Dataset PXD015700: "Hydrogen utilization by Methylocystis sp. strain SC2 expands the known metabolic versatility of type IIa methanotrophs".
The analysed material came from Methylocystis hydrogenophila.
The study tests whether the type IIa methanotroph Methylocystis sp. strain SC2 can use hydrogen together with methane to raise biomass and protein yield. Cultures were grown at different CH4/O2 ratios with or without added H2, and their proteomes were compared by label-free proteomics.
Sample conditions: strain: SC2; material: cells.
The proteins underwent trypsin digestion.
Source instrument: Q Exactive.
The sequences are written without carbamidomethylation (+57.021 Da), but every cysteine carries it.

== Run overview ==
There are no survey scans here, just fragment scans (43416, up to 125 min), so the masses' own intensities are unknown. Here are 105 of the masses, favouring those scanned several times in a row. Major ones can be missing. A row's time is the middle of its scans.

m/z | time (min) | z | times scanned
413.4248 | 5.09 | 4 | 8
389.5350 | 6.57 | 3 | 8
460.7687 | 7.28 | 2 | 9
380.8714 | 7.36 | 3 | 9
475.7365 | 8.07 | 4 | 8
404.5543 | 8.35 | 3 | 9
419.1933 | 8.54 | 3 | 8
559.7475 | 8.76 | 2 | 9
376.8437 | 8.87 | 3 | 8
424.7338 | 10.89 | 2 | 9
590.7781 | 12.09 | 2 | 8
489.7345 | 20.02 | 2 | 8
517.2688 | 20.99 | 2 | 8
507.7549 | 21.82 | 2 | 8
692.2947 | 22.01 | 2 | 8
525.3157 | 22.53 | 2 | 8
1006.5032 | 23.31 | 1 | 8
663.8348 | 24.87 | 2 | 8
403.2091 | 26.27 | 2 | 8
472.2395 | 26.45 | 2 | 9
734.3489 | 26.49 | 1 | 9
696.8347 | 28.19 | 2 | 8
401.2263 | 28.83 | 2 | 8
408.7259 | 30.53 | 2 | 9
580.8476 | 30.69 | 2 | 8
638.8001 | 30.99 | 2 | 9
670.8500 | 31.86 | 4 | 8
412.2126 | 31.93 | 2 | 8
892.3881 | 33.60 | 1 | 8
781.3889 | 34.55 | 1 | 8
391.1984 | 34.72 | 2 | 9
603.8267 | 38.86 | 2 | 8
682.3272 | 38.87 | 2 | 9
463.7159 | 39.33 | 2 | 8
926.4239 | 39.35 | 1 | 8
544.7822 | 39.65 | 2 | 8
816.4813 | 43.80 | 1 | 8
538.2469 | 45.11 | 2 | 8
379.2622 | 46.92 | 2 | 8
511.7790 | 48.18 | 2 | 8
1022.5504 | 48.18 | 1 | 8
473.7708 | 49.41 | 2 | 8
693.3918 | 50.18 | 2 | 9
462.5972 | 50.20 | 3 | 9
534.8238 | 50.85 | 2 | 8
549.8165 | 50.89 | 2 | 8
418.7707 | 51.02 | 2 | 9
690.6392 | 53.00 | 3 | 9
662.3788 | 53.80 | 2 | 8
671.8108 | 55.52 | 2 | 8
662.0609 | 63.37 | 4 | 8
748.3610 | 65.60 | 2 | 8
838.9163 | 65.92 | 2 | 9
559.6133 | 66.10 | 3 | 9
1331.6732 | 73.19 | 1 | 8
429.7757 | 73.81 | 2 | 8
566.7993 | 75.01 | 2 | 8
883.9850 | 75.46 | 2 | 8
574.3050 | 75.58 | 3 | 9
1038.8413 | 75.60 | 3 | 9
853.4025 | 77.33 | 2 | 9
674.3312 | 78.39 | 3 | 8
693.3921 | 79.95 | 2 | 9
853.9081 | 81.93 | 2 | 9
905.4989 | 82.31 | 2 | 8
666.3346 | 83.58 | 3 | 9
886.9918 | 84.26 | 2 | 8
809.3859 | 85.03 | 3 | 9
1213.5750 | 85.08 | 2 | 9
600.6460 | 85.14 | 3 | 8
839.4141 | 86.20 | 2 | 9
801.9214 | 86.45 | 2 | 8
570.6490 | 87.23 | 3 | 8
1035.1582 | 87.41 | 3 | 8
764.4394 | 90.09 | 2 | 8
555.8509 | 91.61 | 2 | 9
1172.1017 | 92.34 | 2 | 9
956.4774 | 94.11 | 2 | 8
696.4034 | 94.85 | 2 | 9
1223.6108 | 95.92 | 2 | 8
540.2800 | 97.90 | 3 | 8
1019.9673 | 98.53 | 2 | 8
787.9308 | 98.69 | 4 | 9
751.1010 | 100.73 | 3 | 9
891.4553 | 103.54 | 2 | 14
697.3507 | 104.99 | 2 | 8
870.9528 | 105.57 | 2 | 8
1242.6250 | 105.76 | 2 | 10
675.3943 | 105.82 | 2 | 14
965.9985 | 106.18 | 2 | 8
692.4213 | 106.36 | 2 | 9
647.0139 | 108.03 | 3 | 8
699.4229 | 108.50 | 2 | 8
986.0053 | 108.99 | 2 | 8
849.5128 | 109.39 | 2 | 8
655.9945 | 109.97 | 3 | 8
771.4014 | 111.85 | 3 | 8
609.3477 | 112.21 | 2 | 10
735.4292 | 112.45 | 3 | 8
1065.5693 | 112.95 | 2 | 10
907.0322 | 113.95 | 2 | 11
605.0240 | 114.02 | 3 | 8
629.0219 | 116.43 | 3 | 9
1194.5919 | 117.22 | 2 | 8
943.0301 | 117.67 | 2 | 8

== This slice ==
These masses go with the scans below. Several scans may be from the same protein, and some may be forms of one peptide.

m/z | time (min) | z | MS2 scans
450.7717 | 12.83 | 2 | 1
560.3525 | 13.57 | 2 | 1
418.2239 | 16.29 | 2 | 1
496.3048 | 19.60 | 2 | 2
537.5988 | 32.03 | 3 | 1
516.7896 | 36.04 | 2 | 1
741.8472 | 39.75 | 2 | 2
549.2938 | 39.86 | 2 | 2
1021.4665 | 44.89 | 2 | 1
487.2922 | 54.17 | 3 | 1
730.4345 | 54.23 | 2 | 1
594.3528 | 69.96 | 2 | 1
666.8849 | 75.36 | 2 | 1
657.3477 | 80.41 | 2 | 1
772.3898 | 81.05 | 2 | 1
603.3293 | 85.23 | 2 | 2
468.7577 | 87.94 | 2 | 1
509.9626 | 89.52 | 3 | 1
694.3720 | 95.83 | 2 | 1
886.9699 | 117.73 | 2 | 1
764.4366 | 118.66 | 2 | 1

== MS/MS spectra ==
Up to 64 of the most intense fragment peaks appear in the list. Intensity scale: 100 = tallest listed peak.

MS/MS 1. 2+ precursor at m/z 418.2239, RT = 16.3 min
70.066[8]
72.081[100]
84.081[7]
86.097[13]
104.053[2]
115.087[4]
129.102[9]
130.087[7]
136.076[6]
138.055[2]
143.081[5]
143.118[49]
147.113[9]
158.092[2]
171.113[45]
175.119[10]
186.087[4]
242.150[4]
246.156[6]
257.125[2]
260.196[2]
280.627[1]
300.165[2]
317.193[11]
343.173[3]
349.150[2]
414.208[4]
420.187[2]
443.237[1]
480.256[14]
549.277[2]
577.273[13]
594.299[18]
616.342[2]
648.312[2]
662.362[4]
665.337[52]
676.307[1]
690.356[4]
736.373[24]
Likeliest peptide: VAQSGFAR (50%)
Source protein: histidine kinase (F7D13_00680, A0ABX6EFL6, Methylocystis rosea), if the peptide is right
Fragment assignments: 72.081 -> immonium V, 143.118 -> a2, 158.092 -> y1-NH3, 171.113 -> b2, 175.119 -> y1, 246.156 -> y2, 420.187 -> int(QSGF), 648.312 -> y6-NH3, 665.337 -> y6, 736.373 -> y7

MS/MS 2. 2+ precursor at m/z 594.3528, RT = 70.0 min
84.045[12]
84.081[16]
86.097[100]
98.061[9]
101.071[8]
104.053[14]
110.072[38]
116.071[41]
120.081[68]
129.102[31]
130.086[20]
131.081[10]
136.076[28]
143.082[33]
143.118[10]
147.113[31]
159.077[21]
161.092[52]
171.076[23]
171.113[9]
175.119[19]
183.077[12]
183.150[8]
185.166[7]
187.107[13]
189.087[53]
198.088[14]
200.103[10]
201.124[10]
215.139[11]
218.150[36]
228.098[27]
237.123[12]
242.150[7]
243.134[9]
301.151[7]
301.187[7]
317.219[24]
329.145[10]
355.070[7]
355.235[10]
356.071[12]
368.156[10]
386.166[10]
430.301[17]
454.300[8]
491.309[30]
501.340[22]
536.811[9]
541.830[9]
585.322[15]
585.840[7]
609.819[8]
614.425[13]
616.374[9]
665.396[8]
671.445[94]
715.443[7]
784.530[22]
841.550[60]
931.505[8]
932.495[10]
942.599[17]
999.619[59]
Likeliest peptide: STGTGLGLALVAK (99%)
Source protein: histidine kinase (F7D13_00680, A0ABX6EFL6, Methylocystis rosea)
Fragment assignments: 84.081 -> immonium K-NH3, 86.097 -> immonium L/I, 129.102 -> y1-H2O, 130.086 -> y1-NH3, 131.081 -> int(TG-CO), 143.118 -> int(GL-CO), 147.113 -> y1, 159.077 -> int(TG), 161.092 -> a2, 171.076 -> b2-H2O, 171.113 -> int(GL), 189.087 -> b2, 201.124 -> y2-NH3, 218.150 -> y2, 228.098 -> b3-H2O, 242.150 -> int(GLA), 317.219 -> y3, 329.145 -> b4-H2O, 355.235 -> int(LGLA), 386.166 -> b5-H2O, 430.301 -> y4, 491.309 -> y11-H2O++, 501.340 -> y5, 541.830 -> y12-H2O++, 585.840 -> prec-NH3++, 614.425 -> y6, 671.445 -> y7, 784.530 -> y8, 841.550 -> y9, 942.599 -> y10, 999.619 -> y11

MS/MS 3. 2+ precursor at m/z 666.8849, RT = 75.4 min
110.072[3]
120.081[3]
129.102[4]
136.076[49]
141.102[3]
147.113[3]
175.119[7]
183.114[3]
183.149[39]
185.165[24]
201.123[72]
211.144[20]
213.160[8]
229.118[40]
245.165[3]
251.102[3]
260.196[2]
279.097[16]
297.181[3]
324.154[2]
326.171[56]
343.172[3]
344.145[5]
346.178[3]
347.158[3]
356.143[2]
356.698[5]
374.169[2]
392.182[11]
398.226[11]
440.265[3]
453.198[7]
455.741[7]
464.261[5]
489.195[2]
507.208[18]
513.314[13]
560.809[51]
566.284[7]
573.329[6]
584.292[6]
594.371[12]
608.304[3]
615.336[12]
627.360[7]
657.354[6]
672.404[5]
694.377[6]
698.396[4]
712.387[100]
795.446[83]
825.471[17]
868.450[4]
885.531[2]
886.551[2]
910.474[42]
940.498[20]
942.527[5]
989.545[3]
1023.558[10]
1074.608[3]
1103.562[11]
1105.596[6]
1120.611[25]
Likeliest peptide: VIPLDPANPLGAR (99%)
Source protein: Acyl-[ACP]--phospholipid O-acyltransferase (EHO51_15440, A0A3G8M7Q2, Methylocystis rosea)
Fragment assignments: 175.119 -> y1, 185.165 -> a2, 213.160 -> b2, 326.171 -> int(PLD), 398.226 -> y8++, 455.741 -> y9++, 513.314 -> y5, 560.809 -> y11++, 608.304 -> int(PLDPAN), 627.360 -> y6, 698.396 -> y7, 795.446 -> y8, 910.474 -> y9, 1023.558 -> y10, 1120.611 -> y11
Likely also present: DLYDLPPEELK/2 at m/z 666.34, with 147.113 -> y1, 229.118 -> b2, 260.196 -> y2, 392.182 -> b3, 507.208 -> b4, 615.336 -> y5, 712.387 -> y6, 825.471 -> y7, 940.498 -> y8, 1103.562 -> y9

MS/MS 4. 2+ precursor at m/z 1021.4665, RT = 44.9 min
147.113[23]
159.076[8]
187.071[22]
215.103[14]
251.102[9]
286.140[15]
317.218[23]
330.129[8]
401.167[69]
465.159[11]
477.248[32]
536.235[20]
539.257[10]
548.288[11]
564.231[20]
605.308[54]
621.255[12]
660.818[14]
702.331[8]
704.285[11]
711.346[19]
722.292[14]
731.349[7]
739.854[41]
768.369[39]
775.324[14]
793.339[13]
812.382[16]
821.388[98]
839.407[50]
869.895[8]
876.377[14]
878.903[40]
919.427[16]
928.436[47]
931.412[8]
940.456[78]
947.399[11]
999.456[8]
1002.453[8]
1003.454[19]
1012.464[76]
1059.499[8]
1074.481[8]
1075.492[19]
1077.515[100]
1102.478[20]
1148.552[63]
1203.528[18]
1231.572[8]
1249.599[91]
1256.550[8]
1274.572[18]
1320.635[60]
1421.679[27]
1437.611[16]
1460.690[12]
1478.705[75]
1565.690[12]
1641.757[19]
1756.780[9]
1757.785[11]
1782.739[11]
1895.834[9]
Likeliest peptide: ADVDYGTATAHTAYGACGIK (99%)
Source protein: Small ribosomal subunit protein uS3 (rpsC, A0A3G8M865, Methylocystis rosea)
Fragment assignments: 147.113 -> y1, 159.076 -> a2, 187.071 -> b2, 215.103 -> int(DV), 286.140 -> b3, 317.218 -> y3, 330.129 -> int(DVD), 401.167 -> b4, 477.248 -> y4, 536.235 -> a5, 539.257 -> y10++, 548.288 -> y5, 564.231 -> b5, 605.308 -> y6, 621.255 -> b6, 660.818 -> y13++, 704.285 -> b7-H2O, 711.346 -> y14++, 722.292 -> b7, 731.349 -> y15-NH3++, 739.854 -> y15++, 768.369 -> y7, 775.324 -> b8-H2O, 793.339 -> b8, 812.382 -> y16-H2O++, 821.388 -> y16++, 839.407 -> y8, 869.895 -> y17-H2O++, 876.377 -> b9-H2O, 878.903 -> y17++, 919.427 -> y18-H2O++, 928.436 -> y18++, 940.456 -> y9, 1012.464 -> prec-H2O++, 1059.499 -> y10-H2O, 1074.481 -> a11, 1077.515 -> y10, 1102.478 -> b11, 1148.552 -> y11, 1203.528 -> b12, 1249.599 -> y12, 1256.550 -> b13-H2O, 1274.572 -> b13, 1320.635 -> y13, 1421.679 -> y14, 1460.690 -> y15-H2O, 1478.705 -> y15, 1565.690 -> b16, 1641.757 -> y16, 1782.739 -> b18, 1895.834 -> b19

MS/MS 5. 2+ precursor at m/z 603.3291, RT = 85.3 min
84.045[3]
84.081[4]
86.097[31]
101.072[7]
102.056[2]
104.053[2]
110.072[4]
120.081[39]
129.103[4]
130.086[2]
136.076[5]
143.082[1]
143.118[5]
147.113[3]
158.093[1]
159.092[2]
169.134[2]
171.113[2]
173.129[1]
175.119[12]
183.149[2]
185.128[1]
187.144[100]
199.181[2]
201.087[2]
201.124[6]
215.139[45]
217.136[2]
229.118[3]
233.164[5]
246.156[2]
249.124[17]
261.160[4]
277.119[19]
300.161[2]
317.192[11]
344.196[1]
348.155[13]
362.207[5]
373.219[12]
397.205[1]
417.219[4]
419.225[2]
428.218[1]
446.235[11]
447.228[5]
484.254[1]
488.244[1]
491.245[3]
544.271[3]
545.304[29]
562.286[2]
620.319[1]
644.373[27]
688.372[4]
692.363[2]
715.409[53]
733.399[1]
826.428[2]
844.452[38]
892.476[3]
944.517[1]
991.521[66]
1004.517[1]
Likeliest peptide: TLFEAVVEAAR (99%)
Source protein: Acyl-[ACP]--phospholipid O-acyltransferase (EHO51_15440, A0A3G8M7Q2, Methylocystis rosea)
Fragment assignments: 84.045 -> immonium E-H2O, 86.097 -> immonium L/I, 102.056 -> immonium E, 120.081 -> immonium F, 143.082 -> int(AA), 143.118 -> int(AV-CO), 158.093 -> y1-NH3, 171.113 -> int(AV), 175.119 -> y1, 187.144 -> a2, 201.087 -> int(EA), 201.124 -> int(VE-CO), 215.139 -> b2, 229.118 -> int(VE), 233.164 -> int(LF-CO), 246.156 -> y2, 249.124 -> int(FE-CO), 261.160 -> int(LF), 277.119 -> int(FE), 317.192 -> y3, 344.196 -> b3-H2O, 348.155 -> int(FEA), 362.207 -> b3, 446.235 -> y4, 491.245 -> b4, 544.271 -> b5-H2O, 545.304 -> y5, 562.286 -> b5, 644.373 -> y6, 715.409 -> y7, 844.452 -> y8, 991.521 -> y9

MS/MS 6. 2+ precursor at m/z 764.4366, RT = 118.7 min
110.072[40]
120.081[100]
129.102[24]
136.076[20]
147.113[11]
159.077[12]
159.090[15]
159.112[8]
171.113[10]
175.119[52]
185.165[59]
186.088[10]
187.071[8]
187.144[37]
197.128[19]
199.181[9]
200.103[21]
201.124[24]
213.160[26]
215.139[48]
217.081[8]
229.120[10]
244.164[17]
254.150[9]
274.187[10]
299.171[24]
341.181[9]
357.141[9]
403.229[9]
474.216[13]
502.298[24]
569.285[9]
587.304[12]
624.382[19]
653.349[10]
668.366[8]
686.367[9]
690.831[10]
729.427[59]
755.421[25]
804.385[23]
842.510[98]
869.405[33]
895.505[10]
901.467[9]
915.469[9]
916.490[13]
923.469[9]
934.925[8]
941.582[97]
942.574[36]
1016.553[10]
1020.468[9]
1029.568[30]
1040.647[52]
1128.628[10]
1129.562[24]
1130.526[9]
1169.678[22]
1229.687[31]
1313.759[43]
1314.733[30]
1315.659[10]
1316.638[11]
Likeliest peptide: LTGSEVVINIVEVR (99%)
Source protein: Small ribosomal subunit protein uS3 (rpsC, A0A3G8M865, Methylocystis rosea)
Fragment assignments: 159.077 -> int(TG), 175.119 -> y1, 185.165 -> int(VI-CO), 187.144 -> a2, 197.128 -> b2-H2O, 201.124 -> int(EV-CO), 213.160 -> int(VI), 215.139 -> b2, 217.081 -> int(SE), 229.120 -> int(EV), 244.164 -> a3, 254.150 -> b3-H2O, 274.187 -> y2, 341.181 -> b4-H2O, 403.229 -> y3, 502.298 -> y4, 587.304 -> b6, 668.366 -> b7-H2O, 686.367 -> b7, 729.427 -> y6, 842.510 -> y7, 941.582 -> y8, 1040.647 -> y9, 1169.678 -> y10, 1313.759 -> y12

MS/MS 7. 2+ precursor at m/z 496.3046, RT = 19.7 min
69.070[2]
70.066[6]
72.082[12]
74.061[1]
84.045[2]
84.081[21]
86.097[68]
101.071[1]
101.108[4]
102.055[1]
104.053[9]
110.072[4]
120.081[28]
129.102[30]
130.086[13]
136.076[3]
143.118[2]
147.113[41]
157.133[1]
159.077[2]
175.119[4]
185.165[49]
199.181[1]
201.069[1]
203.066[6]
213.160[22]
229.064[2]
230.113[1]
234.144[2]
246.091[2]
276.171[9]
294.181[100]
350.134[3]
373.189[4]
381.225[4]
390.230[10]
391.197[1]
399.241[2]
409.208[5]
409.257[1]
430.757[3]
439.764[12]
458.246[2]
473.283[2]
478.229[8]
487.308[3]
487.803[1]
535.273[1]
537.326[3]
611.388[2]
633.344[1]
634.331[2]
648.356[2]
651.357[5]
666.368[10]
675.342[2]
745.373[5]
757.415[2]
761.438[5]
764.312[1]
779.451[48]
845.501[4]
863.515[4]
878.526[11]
Likeliest peptide: IVIERPHK (99%)
Source protein: Small ribosomal subunit protein uS3 (rpsC, A0A3G8M865, Methylocystis rosea)
Fragment assignments: 70.066 -> immonium P, 72.082 -> immonium V, 84.045 -> immonium E-H2O, 84.081 -> immonium K-NH3, 86.097 -> immonium L/I, 101.108 -> immonium K, 102.055 -> immonium E, 110.072 -> immonium H, 129.102 -> y1-H2O, 130.086 -> y1-NH3, 147.113 -> y1, 185.165 -> a2, 213.160 -> b2, 381.225 -> y3, 390.230 -> y6++, 430.757 -> y7-H2O++, 439.764 -> y7++, 537.326 -> y4, 611.388 -> b5, 648.356 -> y5-H2O, 666.368 -> y5, 761.438 -> y6-H2O, 779.451 -> y6, 845.501 -> b7, 878.526 -> y7

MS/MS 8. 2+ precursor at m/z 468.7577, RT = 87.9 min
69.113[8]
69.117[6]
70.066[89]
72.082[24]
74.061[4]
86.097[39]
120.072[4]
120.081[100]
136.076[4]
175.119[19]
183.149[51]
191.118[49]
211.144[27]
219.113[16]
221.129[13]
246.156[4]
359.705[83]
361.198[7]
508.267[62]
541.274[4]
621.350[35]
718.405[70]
Likeliest peptide: FAPLFWR (99%)
Source protein: Acyl-[ACP]--phospholipid O-acyltransferase (EHO51_15440, A0A3G8M7Q2, Methylocystis rosea)
Fragment assignments: 70.066 -> immonium P, 86.097 -> immonium L/I, 120.081 -> immonium F, 175.119 -> y1, 183.149 -> int(PL-CO), 191.118 -> a2, 211.144 -> int(PL), 219.113 -> b2, 359.705 -> y5++, 361.198 -> y2, 508.267 -> y3, 621.350 -> y4, 718.405 -> y5

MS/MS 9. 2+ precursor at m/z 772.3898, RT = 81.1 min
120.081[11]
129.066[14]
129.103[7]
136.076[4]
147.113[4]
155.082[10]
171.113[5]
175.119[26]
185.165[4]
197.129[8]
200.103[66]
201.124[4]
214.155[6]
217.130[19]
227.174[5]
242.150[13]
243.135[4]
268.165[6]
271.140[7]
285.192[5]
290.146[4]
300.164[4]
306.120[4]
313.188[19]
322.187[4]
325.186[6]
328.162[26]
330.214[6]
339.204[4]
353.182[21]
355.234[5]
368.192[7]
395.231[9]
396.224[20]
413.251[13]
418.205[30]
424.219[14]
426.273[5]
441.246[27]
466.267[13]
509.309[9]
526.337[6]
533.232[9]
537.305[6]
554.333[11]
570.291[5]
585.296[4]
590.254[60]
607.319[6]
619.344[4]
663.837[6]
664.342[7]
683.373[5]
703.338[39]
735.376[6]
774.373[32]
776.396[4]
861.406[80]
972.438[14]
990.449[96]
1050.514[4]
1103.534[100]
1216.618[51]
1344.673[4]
Likeliest peptide: GAAQLLESALGDQDR (99%)
Source protein: histidine kinase (F7D13_00680, A0ABX6EFL6, Methylocystis rosea)
Fragment assignments: 129.066 -> b2, 171.113 -> int(LG), 175.119 -> y1, 200.103 -> b3, 214.155 -> int(QL-CO), 227.174 -> int(LL), 242.150 -> int(QL), 243.135 -> int(LE), 271.140 -> int(AAQ), 290.146 -> y2, 313.188 -> int(AQL), 328.162 -> b4, 355.234 -> int(QLL), 413.251 -> a5, 418.205 -> y3, 424.219 -> b5-NH3, 426.273 -> int(AQLL), 441.246 -> b5, 526.337 -> a6, 533.232 -> y4, 537.305 -> b6-NH3, 554.333 -> b6, 590.254 -> y5, 663.837 -> y12-H2O++, 664.342 -> y12-H2O++ iso1, 683.373 -> b7, 703.338 -> y6, 774.373 -> y7, 861.406 -> y8, 972.438 -> y9-H2O, 990.449 -> y9, 1103.534 -> y10, 1216.618 -> y11, 1344.673 -> y12

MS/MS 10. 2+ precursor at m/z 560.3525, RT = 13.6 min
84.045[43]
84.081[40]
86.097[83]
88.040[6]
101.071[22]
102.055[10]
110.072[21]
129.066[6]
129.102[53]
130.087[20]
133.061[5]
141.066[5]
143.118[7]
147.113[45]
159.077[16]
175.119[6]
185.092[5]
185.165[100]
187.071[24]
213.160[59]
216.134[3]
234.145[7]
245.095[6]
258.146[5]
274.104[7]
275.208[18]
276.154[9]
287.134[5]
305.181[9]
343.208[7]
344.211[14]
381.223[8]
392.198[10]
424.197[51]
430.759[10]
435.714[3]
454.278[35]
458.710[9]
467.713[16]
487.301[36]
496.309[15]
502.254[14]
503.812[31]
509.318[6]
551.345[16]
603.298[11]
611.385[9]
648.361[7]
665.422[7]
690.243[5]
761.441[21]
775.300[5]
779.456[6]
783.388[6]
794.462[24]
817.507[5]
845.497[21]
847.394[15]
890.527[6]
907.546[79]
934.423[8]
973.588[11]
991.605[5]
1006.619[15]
Compared with scan 7, this peptide measures about 128.10 Da heavier. Recurring here: scan 7's b2, b5, b7 and y1. Moved by the same mass, divided by the ion's charge: that scan's y3 to 509.318 (y4 here), y4 to 665.422 (y5 here), y5 to 794.462 (y6 here), y6 to 907.546 (y7 here), y6++ to 454.278 (y7++ here).
Likeliest peptide: IVIERPHKK (99%)
Source protein: Small ribosomal subunit protein uS3 (rpsC, A0A3G8M865, Methylocystis rosea)
Fragment assignments: 84.045 -> immonium E-H2O, 84.081 -> immonium K-NH3, 86.097 -> immonium L/I, 102.055 -> immonium E, 110.072 -> immonium H, 129.102 -> y1-H2O, 130.087 -> y1-NH3, 147.113 -> y1, 185.165 -> a2, 213.160 -> b2, 275.208 -> y2, 454.278 -> y7++, 487.301 -> b8++, 503.812 -> y8++, 509.318 -> y4, 551.345 -> prec-H2O++, 611.385 -> b5, 665.422 -> y5, 794.462 -> y6, 817.507 -> a7, 845.497 -> b7, 890.527 -> y7-NH3, 907.546 -> y7, 973.588 -> b8, 1006.619 -> y8
Likely also present: GESPM[+15.9949]TPEEK/2 at m/z 560.74, with 187.071 -> b2, 274.104 -> b3, 276.154 -> y2, 502.254 -> y4, 603.298 -> y5, 934.423 -> y8

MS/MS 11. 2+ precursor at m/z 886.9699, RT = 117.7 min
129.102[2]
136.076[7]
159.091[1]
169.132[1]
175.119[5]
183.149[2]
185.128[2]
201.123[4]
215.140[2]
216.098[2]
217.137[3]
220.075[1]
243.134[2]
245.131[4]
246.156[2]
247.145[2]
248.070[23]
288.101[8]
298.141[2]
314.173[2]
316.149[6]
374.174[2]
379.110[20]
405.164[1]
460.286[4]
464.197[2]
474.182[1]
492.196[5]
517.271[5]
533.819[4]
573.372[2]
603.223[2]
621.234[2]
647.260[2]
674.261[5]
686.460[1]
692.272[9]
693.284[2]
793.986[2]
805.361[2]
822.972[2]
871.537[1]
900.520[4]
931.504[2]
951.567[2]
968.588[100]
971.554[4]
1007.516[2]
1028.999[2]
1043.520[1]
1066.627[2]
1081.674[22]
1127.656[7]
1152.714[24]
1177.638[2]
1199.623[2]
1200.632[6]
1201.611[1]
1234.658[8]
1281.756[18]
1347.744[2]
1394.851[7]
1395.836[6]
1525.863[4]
Likeliest peptide: unknown

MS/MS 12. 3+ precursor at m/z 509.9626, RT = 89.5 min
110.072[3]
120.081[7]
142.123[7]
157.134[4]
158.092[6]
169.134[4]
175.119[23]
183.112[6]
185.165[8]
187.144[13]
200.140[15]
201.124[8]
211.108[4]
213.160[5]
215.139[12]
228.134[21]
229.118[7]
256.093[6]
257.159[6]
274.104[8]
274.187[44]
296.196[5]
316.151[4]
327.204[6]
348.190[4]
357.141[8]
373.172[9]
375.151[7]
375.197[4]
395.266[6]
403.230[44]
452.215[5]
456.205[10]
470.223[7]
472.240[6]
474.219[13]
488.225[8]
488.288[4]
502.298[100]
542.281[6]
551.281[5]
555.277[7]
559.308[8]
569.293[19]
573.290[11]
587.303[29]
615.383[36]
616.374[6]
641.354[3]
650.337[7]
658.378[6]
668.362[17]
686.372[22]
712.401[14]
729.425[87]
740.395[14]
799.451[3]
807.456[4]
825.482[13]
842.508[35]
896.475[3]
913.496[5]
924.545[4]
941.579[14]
Same neutral mass as scan 6, in a different charge state, but 29 min earlier. Recurring here: scan 6's b7, y1, y2, y3, y4, y6, y7 and y8.
Likeliest peptide: LTGSEVVINIVEVR (99%)
Source protein: Small ribosomal subunit protein uS3 (rpsC, A0A3G8M865, Methylocystis rosea)
Fragment assignments: 158.092 -> y1-NH3, 175.119 -> y1, 185.165 -> int(VI-CO), 187.144 -> a2, 200.140 -> int(IN-CO), 201.124 -> int(EV-CO), 211.108 -> int(EV-H2O), 213.160 -> int(VI), 215.139 -> b2, 228.134 -> int(IN), 229.118 -> int(EV), 256.093 -> int(GSE-H2O), 257.159 -> y2-NH3, 274.104 -> int(GSE), 274.187 -> y2, 316.151 -> int(SEV), 327.204 -> int(VIN), 373.172 -> int(GSEV), 375.151 -> int(TGSE), 403.230 -> y3, 470.223 -> b5-H2O, 502.298 -> y4, 559.308 -> a6, 569.293 -> b6-H2O, 587.303 -> b6, 615.383 -> y5, 658.378 -> a7, 668.362 -> b7-H2O, 686.372 -> b7, 712.401 -> y6-NH3, 729.425 -> y6, 799.451 -> b8, 825.482 -> y7-NH3, 842.508 -> y7, 896.475 -> b9-NH3, 913.496 -> b9, 924.545 -> y8-NH3, 941.579 -> y8

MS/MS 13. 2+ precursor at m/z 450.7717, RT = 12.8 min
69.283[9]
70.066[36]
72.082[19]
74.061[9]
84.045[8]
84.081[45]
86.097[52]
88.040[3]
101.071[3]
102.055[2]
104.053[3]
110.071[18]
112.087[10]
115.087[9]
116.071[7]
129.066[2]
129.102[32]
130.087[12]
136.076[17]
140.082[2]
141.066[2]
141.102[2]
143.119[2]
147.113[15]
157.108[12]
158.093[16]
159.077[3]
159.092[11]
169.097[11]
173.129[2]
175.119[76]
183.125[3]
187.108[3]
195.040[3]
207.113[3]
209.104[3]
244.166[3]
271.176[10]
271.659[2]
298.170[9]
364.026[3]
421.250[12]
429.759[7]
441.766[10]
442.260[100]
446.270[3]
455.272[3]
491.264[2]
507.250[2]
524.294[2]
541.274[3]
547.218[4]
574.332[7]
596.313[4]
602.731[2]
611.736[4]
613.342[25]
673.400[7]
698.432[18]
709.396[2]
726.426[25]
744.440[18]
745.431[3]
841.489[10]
Likeliest peptide: RAVQSAIR (99%)
Source protein: Small ribosomal subunit protein uS3 (rpsC, A0A3G8M865, Methylocystis rosea)
Fragment assignments: 72.082 -> immonium V, 84.045 -> immonium Q-NH3, 86.097 -> immonium L/I, 101.071 -> immonium Q, 112.087 -> immonium R-NH3, 141.066 -> int(SA-H2O), 157.108 -> y1-H2O, 158.093 -> y1-NH3, 159.077 -> int(SA), 175.119 -> y1, 271.176 -> y2-NH3, 271.659 -> b5++, 298.170 -> b6-H2O++, 441.766 -> prec-H2O++, 442.260 -> prec-NH3++, 446.270 -> y4, 455.272 -> b4, 524.294 -> b5-H2O, 574.332 -> y5, 596.313 -> b6-NH3, 613.342 -> b6, 673.400 -> y6, 698.432 -> a7, 709.396 -> b7-NH3, 726.426 -> b7, 744.440 -> y7

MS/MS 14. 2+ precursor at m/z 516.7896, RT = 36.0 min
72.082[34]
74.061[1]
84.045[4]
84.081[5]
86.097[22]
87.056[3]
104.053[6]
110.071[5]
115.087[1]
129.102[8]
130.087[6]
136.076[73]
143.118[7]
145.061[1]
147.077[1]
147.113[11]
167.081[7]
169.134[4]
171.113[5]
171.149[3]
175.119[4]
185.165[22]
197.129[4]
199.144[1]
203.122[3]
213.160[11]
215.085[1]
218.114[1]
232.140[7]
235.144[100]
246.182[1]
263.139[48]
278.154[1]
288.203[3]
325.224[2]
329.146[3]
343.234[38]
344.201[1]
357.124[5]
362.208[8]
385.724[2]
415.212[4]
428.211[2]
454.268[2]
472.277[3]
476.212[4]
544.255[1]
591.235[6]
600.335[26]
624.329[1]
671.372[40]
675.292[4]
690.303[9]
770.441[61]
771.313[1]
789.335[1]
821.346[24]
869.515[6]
Likeliest peptide: YVVAGAEPVK (99%)
Source protein: Acyl-[ACP]--phospholipid O-acyltransferase (EHO51_15440, A0A3G8M7Q2, Methylocystis rosea)
Fragment assignments: 72.082 -> immonium V, 84.045 -> immonium E-H2O, 84.081 -> immonium K-NH3, 129.102 -> y1-H2O, 130.087 -> y1-NH3, 136.076 -> immonium Y, 143.118 -> int(VA-CO), 147.113 -> y1, 169.134 -> int(PV-CO), 171.113 -> int(VA), 171.149 -> int(VV-CO), 197.129 -> int(PV), 199.144 -> int(VV), 235.144 -> a2, 246.182 -> y2, 263.139 -> b2, 325.224 -> y3-H2O, 329.146 -> int(AGAE), 343.234 -> y3, 344.201 -> b3-H2O, 362.208 -> b3, 385.724 -> y8++, 454.268 -> y4-H2O, 472.277 -> y4, 600.335 -> y6, 671.372 -> y7, 770.441 -> y8, 869.515 -> y9

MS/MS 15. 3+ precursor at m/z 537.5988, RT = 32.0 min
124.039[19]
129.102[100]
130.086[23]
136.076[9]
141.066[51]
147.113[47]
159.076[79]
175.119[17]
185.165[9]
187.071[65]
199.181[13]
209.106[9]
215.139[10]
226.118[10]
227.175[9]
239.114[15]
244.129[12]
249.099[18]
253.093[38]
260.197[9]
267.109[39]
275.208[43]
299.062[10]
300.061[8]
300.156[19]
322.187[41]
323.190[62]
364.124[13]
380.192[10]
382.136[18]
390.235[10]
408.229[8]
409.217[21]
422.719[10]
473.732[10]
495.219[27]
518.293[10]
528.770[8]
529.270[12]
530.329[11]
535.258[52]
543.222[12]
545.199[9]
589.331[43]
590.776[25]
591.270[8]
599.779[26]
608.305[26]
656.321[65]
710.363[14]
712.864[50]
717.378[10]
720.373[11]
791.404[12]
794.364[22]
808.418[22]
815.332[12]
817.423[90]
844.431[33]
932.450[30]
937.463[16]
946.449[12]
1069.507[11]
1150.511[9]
Likeliest peptide: GEILEHDPMAQDKK (99%)
Source protein: Small ribosomal subunit protein uS3 (rpsC, A0A3G8M865, Methylocystis rosea)
Fragment assignments: 129.102 -> y1-H2O, 130.086 -> y1-NH3, 147.113 -> y1, 159.076 -> a2, 187.071 -> b2, 199.181 -> int(IL-CO), 227.175 -> int(IL), 239.114 -> int(EH-CO), 244.129 -> int(DK), 249.099 -> int(EH-H2O), 253.093 -> int(HD), 267.109 -> int(EH), 275.208 -> y2, 300.156 -> b3, 364.124 -> int(EHD-H2O), 380.192 -> int(LEH), 382.136 -> int(EHD), 390.235 -> y3, 409.217 -> y7++, 495.219 -> int(LEHD), 518.293 -> y4, 535.258 -> y9++, 543.222 -> int(PMAQD), 589.331 -> y5, 590.776 -> y10-H2O++, 591.270 -> y10-NH3++, 599.779 -> y10++, 656.321 -> y11++, 712.864 -> y12++, 720.373 -> y6, 794.364 -> b7, 817.423 -> y7, 932.450 -> y8, 1069.507 -> y9

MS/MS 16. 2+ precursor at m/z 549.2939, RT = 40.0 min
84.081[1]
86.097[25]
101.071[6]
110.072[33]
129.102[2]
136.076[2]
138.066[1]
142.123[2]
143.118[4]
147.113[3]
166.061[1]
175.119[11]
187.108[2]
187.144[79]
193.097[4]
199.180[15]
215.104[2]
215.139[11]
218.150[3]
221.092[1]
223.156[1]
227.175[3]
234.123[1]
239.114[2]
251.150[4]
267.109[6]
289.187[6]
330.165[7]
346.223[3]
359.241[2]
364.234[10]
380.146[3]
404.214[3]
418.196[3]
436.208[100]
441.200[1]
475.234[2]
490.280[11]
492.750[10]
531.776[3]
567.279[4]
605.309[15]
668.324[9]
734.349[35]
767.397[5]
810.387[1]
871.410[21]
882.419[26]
Likeliest peptide: LLHEDMAIR (99%)
Source protein: Small ribosomal subunit protein uS3 (rpsC, A0A3G8M865, Methylocystis rosea)
Fragment assignments: 86.097 -> immonium L/I, 110.072 -> immonium H, 175.119 -> y1, 199.180 -> a2, 223.156 -> int(LH-CO), 227.175 -> b2, 239.114 -> int(HE-CO), 251.150 -> int(LH), 267.109 -> int(HE), 346.223 -> b3-H2O, 359.241 -> y3, 364.234 -> b3, 436.208 -> y7++, 490.280 -> y4, 492.750 -> y8++, 605.309 -> y5, 734.349 -> y6, 810.387 -> b7, 871.410 -> y7

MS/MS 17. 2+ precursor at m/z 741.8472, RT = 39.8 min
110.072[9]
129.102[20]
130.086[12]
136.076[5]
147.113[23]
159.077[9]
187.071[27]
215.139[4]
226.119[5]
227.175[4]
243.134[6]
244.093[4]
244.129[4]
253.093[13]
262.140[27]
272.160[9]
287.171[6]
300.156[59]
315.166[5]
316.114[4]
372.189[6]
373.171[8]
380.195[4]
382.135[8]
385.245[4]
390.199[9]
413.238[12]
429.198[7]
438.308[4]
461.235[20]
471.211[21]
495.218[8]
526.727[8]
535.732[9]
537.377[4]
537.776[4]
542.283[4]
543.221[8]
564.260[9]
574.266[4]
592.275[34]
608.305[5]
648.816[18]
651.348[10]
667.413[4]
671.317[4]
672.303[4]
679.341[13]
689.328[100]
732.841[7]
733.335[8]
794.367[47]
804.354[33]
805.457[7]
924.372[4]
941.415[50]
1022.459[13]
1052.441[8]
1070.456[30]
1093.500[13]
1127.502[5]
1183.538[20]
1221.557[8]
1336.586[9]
Compared with scan 15, the neutral mass is about 128.09 Da lighter. Recurring here: scan 15's b2, b3, b7 and y1. Shifted by that mass: scan 15's y3 to 262.140 (y2 here), y4 to 390.199 (y3 here), y5 to 461.235 (y4 here), y6 to 592.275 (y5 here), y7 to 689.328 (y6 here).
Likeliest peptide: GEILEHDPMAQDK (99%)
Source protein: Small ribosomal subunit protein uS3 (rpsC, A0A3G8M865, Methylocystis rosea)
Fragment assignments: 110.072 -> immonium H, 129.102 -> y1-H2O, 130.086 -> y1-NH3, 147.113 -> y1, 159.077 -> a2, 187.071 -> b2, 215.139 -> int(EI-CO), 227.175 -> int(IL), 243.134 -> int(EI), 244.093 -> int(QD), 244.129 -> y2-H2O, 253.093 -> int(HD), 262.140 -> y2, 272.160 -> a3, 300.156 -> b3, 372.189 -> y3-H2O, 373.171 -> y3-NH3, 380.195 -> int(LEH), 382.135 -> int(EHD), 385.245 -> a4, 390.199 -> y3, 413.238 -> b4, 461.235 -> y4, 471.211 -> y8++, 495.218 -> int(LEHD), 526.727 -> y9-H2O++, 535.732 -> y9++, 542.283 -> b5, 543.221 -> int(PMAQD), 574.266 -> y5-H2O, 592.275 -> y5, 648.816 -> y11++, 651.348 -> a6, 671.317 -> y6-H2O, 672.303 -> y6-NH3, 679.341 -> b6, 689.328 -> y6, 732.841 -> prec-H2O++, 733.335 -> prec-NH3++, 794.367 -> b7, 804.354 -> y7, 941.415 -> y8, 1022.459 -> b9, 1052.441 -> y9-H2O, 1070.456 -> y9, 1093.500 -> b10, 1183.538 -> y10, 1221.557 -> b11, 1336.586 -> b12

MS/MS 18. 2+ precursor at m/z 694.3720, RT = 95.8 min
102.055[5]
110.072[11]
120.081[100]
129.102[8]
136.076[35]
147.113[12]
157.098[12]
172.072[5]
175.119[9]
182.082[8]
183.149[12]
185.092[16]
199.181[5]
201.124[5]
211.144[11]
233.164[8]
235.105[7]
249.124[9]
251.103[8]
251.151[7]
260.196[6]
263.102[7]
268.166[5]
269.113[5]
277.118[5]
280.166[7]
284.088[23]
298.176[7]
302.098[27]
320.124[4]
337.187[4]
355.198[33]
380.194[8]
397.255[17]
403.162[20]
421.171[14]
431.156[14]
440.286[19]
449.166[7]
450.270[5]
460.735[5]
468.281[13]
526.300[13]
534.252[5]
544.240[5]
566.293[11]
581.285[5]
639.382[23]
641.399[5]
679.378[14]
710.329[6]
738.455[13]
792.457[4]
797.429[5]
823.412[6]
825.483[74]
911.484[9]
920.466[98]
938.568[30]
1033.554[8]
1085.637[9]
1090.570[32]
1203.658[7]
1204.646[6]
Likeliest peptide: SPIGLPLEFCVR (99%)
Source protein: histidine kinase (F7D13_00680, A0ABX6EFL6, Methylocystis rosea)
Fragment assignments: 102.055 -> immonium E, 120.081 -> immonium F, 157.098 -> a2, 175.119 -> y1, 185.092 -> b2, 268.166 -> int(PIG), 280.166 -> b3-H2O, 298.176 -> b3, 337.187 -> b4-H2O, 355.198 -> b4, 440.286 -> a5, 450.270 -> b5-H2O, 460.735 -> y7++, 468.281 -> b5, 581.285 -> y4, 710.329 -> y5, 823.412 -> y6, 920.466 -> y7, 1033.554 -> y8, 1090.570 -> y9, 1203.658 -> y10

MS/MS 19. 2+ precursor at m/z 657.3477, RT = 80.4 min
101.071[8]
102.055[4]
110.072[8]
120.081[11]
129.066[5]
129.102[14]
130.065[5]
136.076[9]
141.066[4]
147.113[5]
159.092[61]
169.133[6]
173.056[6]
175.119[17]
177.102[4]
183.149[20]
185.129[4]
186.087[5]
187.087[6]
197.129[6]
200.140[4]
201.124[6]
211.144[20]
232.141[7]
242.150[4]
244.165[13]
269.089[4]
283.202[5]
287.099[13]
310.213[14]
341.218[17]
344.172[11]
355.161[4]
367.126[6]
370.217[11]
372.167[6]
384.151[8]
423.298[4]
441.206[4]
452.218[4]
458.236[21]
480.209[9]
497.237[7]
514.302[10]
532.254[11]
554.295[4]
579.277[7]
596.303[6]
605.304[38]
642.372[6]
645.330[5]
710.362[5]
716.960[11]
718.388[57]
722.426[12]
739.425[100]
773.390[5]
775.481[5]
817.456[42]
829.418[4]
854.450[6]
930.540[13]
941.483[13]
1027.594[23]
Likeliest peptide: DGNPLVIFPEGR (99%)
Source protein: Acyl-[ACP]--phospholipid O-acyltransferase (EHO51_15440, A0A3G8M7Q2, Methylocystis rosea)
Fragment assignments: 102.055 -> immonium E, 120.081 -> immonium F, 173.056 -> b2, 175.119 -> y1, 232.141 -> y2, 269.089 -> b3-H2O, 287.099 -> b3, 310.213 -> int(PLV), 367.126 -> b4-NH3, 384.151 -> b4, 423.298 -> int(PLVI), 441.206 -> y4-NH3, 458.236 -> y4, 480.209 -> b5-NH3, 497.237 -> b5, 514.302 -> y9++, 579.277 -> b6-NH3, 596.303 -> b6, 605.304 -> y5, 718.388 -> y6, 817.456 -> y7, 930.540 -> y8, 1027.594 -> y9

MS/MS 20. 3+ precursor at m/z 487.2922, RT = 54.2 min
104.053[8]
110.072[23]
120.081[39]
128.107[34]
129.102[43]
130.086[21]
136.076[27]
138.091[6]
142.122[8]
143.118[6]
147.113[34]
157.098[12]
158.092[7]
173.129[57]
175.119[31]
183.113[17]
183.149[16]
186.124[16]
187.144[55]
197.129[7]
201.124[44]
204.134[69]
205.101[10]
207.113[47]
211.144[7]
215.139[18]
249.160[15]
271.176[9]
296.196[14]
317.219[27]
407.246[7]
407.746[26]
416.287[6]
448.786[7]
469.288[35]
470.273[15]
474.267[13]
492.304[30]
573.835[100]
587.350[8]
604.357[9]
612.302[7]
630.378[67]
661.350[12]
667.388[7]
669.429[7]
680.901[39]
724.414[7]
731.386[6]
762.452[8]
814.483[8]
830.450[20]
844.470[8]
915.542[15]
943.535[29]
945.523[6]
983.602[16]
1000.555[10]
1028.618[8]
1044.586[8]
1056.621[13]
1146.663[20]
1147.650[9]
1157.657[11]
Likeliest peptide: VTIYSARPGVVIGK (99%)
Source protein: Small ribosomal subunit protein uS3 (rpsC, A0A3G8M865, Methylocystis rosea)
Fragment assignments: 129.102 -> y1-H2O, 130.086 -> y1-NH3, 136.076 -> immonium Y, 147.113 -> y1, 157.098 -> int(GV), 173.129 -> a2, 183.113 -> b2-H2O, 186.124 -> y2-H2O, 187.144 -> int(TI-CO), 197.129 -> int(TI-H2O), 201.124 -> b2, 204.134 -> y2, 215.139 -> int(TI), 296.196 -> b3-H2O, 317.219 -> y3, 416.287 -> y4, 448.786 -> y9++, 492.304 -> y10++, 573.835 -> y11++, 630.378 -> y12++, 669.429 -> y7, 680.901 -> y13++, 945.523 -> b9, 983.602 -> y10, 1044.586 -> b10, 1146.663 -> y11

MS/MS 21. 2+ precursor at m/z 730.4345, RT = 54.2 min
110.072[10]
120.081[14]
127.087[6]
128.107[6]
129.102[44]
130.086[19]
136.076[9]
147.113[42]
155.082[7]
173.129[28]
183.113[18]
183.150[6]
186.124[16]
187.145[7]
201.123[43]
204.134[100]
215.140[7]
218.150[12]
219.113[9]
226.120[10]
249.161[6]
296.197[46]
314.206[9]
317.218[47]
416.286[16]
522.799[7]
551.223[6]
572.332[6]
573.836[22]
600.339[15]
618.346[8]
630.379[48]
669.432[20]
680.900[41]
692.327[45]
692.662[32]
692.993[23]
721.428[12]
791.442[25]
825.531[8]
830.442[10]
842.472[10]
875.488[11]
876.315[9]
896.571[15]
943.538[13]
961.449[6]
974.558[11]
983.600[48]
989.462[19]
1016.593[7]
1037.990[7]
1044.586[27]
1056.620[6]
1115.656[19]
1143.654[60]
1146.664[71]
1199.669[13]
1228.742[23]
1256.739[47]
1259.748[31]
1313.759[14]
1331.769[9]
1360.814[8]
Same neutral mass as scan 20, in a different charge state and at about the same time. Shared peaks include that scan's y3, y4, y7, y10, y11, y11++, y12++ and y13++.
Likeliest peptide: VTIYSARPGVVIGK (99%)
Source protein: Small ribosomal subunit protein uS3 (rpsC, A0A3G8M865, Methylocystis rosea)
Fragment assignments: 127.087 -> int(PG-CO), 129.102 -> y1-H2O, 130.086 -> y1-NH3, 136.076 -> immonium Y, 147.113 -> y1, 155.082 -> int(PG), 173.129 -> a2, 183.113 -> b2-H2O, 186.124 -> y2-H2O, 187.145 -> int(TI-CO), 201.123 -> b2, 204.134 -> y2, 215.140 -> int(TI), 296.197 -> b3-H2O, 314.206 -> b3, 317.218 -> y3, 416.286 -> y4, 522.799 -> b10++, 572.332 -> b11++, 573.836 -> y11++, 630.379 -> y12++, 669.432 -> y7, 680.900 -> y13++, 721.428 -> prec-H2O++, 791.442 -> b7, 825.531 -> y8, 896.571 -> y9, 983.600 -> y10, 1016.593 -> a10, 1044.586 -> b10, 1115.656 -> a11, 1143.654 -> b11, 1146.664 -> y11, 1228.742 -> a12, 1256.739 -> b12, 1259.748 -> y12, 1313.759 -> b13
Likely also present: IPGCTYCHPQVASVGLTEAK/3 at m/z 730.02, with 218.150 -> y2, 618.346 -> y6, 875.488 -> y9, 974.558 -> y10, 1199.669 -> y12

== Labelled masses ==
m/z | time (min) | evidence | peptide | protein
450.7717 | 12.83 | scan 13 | RAVQSAIR | rpsC
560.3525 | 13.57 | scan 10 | IVIERPHKK | rpsC
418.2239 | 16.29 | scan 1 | VAQSGFAR (uncertain) | histidine kinase (A0ABX6EFL6), if the peptide is right
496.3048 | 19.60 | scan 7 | IVIERPHK | rpsC
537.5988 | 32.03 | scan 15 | GEILEHDPMAQDKK | rpsC
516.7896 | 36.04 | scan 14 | YVVAGAEPVK | Acyl-[ACP]--phospholipid O-acyltransferase (A0A3G8M7Q2)
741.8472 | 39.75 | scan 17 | GEILEHDPMAQDK | rpsC
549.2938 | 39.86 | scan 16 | LLHEDMAIR | rpsC
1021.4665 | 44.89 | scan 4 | ADVDYGTATAHTAYGACGIK | rpsC
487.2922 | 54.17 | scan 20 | VTIYSARPGVVIGK | rpsC
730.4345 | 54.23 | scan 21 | VTIYSARPGVVIGK | rpsC
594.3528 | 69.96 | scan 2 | STGTGLGLALVAK | histidine kinase (A0ABX6EFL6)
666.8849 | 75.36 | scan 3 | VIPLDPANPLGAR | Acyl-[ACP]--phospholipid O-acyltransferase (A0A3G8M7Q2)
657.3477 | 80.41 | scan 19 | DGNPLVIFPEGR | Acyl-[ACP]--phospholipid O-acyltransferase (A0A3G8M7Q2)
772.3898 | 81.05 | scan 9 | GAAQLLESALGDQDR | histidine kinase (A0ABX6EFL6)
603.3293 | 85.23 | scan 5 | TLFEAVVEAAR | Acyl-[ACP]--phospholipid O-acyltransferase (A0A3G8M7Q2)
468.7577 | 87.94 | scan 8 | FAPLFWR | Acyl-[ACP]--phospholipid O-acyltransferase (A0A3G8M7Q2)
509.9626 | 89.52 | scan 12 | LTGSEVVINIVEVR | rpsC
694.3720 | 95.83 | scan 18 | SPIGLPLEFCVR | histidine kinase (A0ABX6EFL6)
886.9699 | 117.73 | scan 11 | unknown | -
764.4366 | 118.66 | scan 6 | LTGSEVVINIVEVR | rpsC

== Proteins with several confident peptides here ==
- Scans 2, 9 and 18: 3 peptides of histidine kinase (F7D13_00680, A0ABX6EFL6, Methylocystis rosea). These scans cover residues 173-187, 304-315 and 338-350 of its 390 residues. Scan 1 may belong here too.
- Scans 3, 5, 8, 14 and 19: 5 peptides of Acyl-[ACP]--phospholipid O-acyltransferase (EHO51_15440, A0A3G8M7Q2, Methylocystis rosea). These scans cover residues 11-17, 497-509, 517-528, 628-638 and 904-913 of its 1152 residues.
- Scans 4, 6, 7, 10, 12, 13, 15, 16, 17, 20 and 21: 9 peptides of Small ribosomal subunit protein uS3 (rpsC, A0A3G8M865, Methylocystis rosea). These scans cover residues 32-40, 55-63, 66-79, 94-107, 136-143, 180-199 and 205-218 of its 249 residues.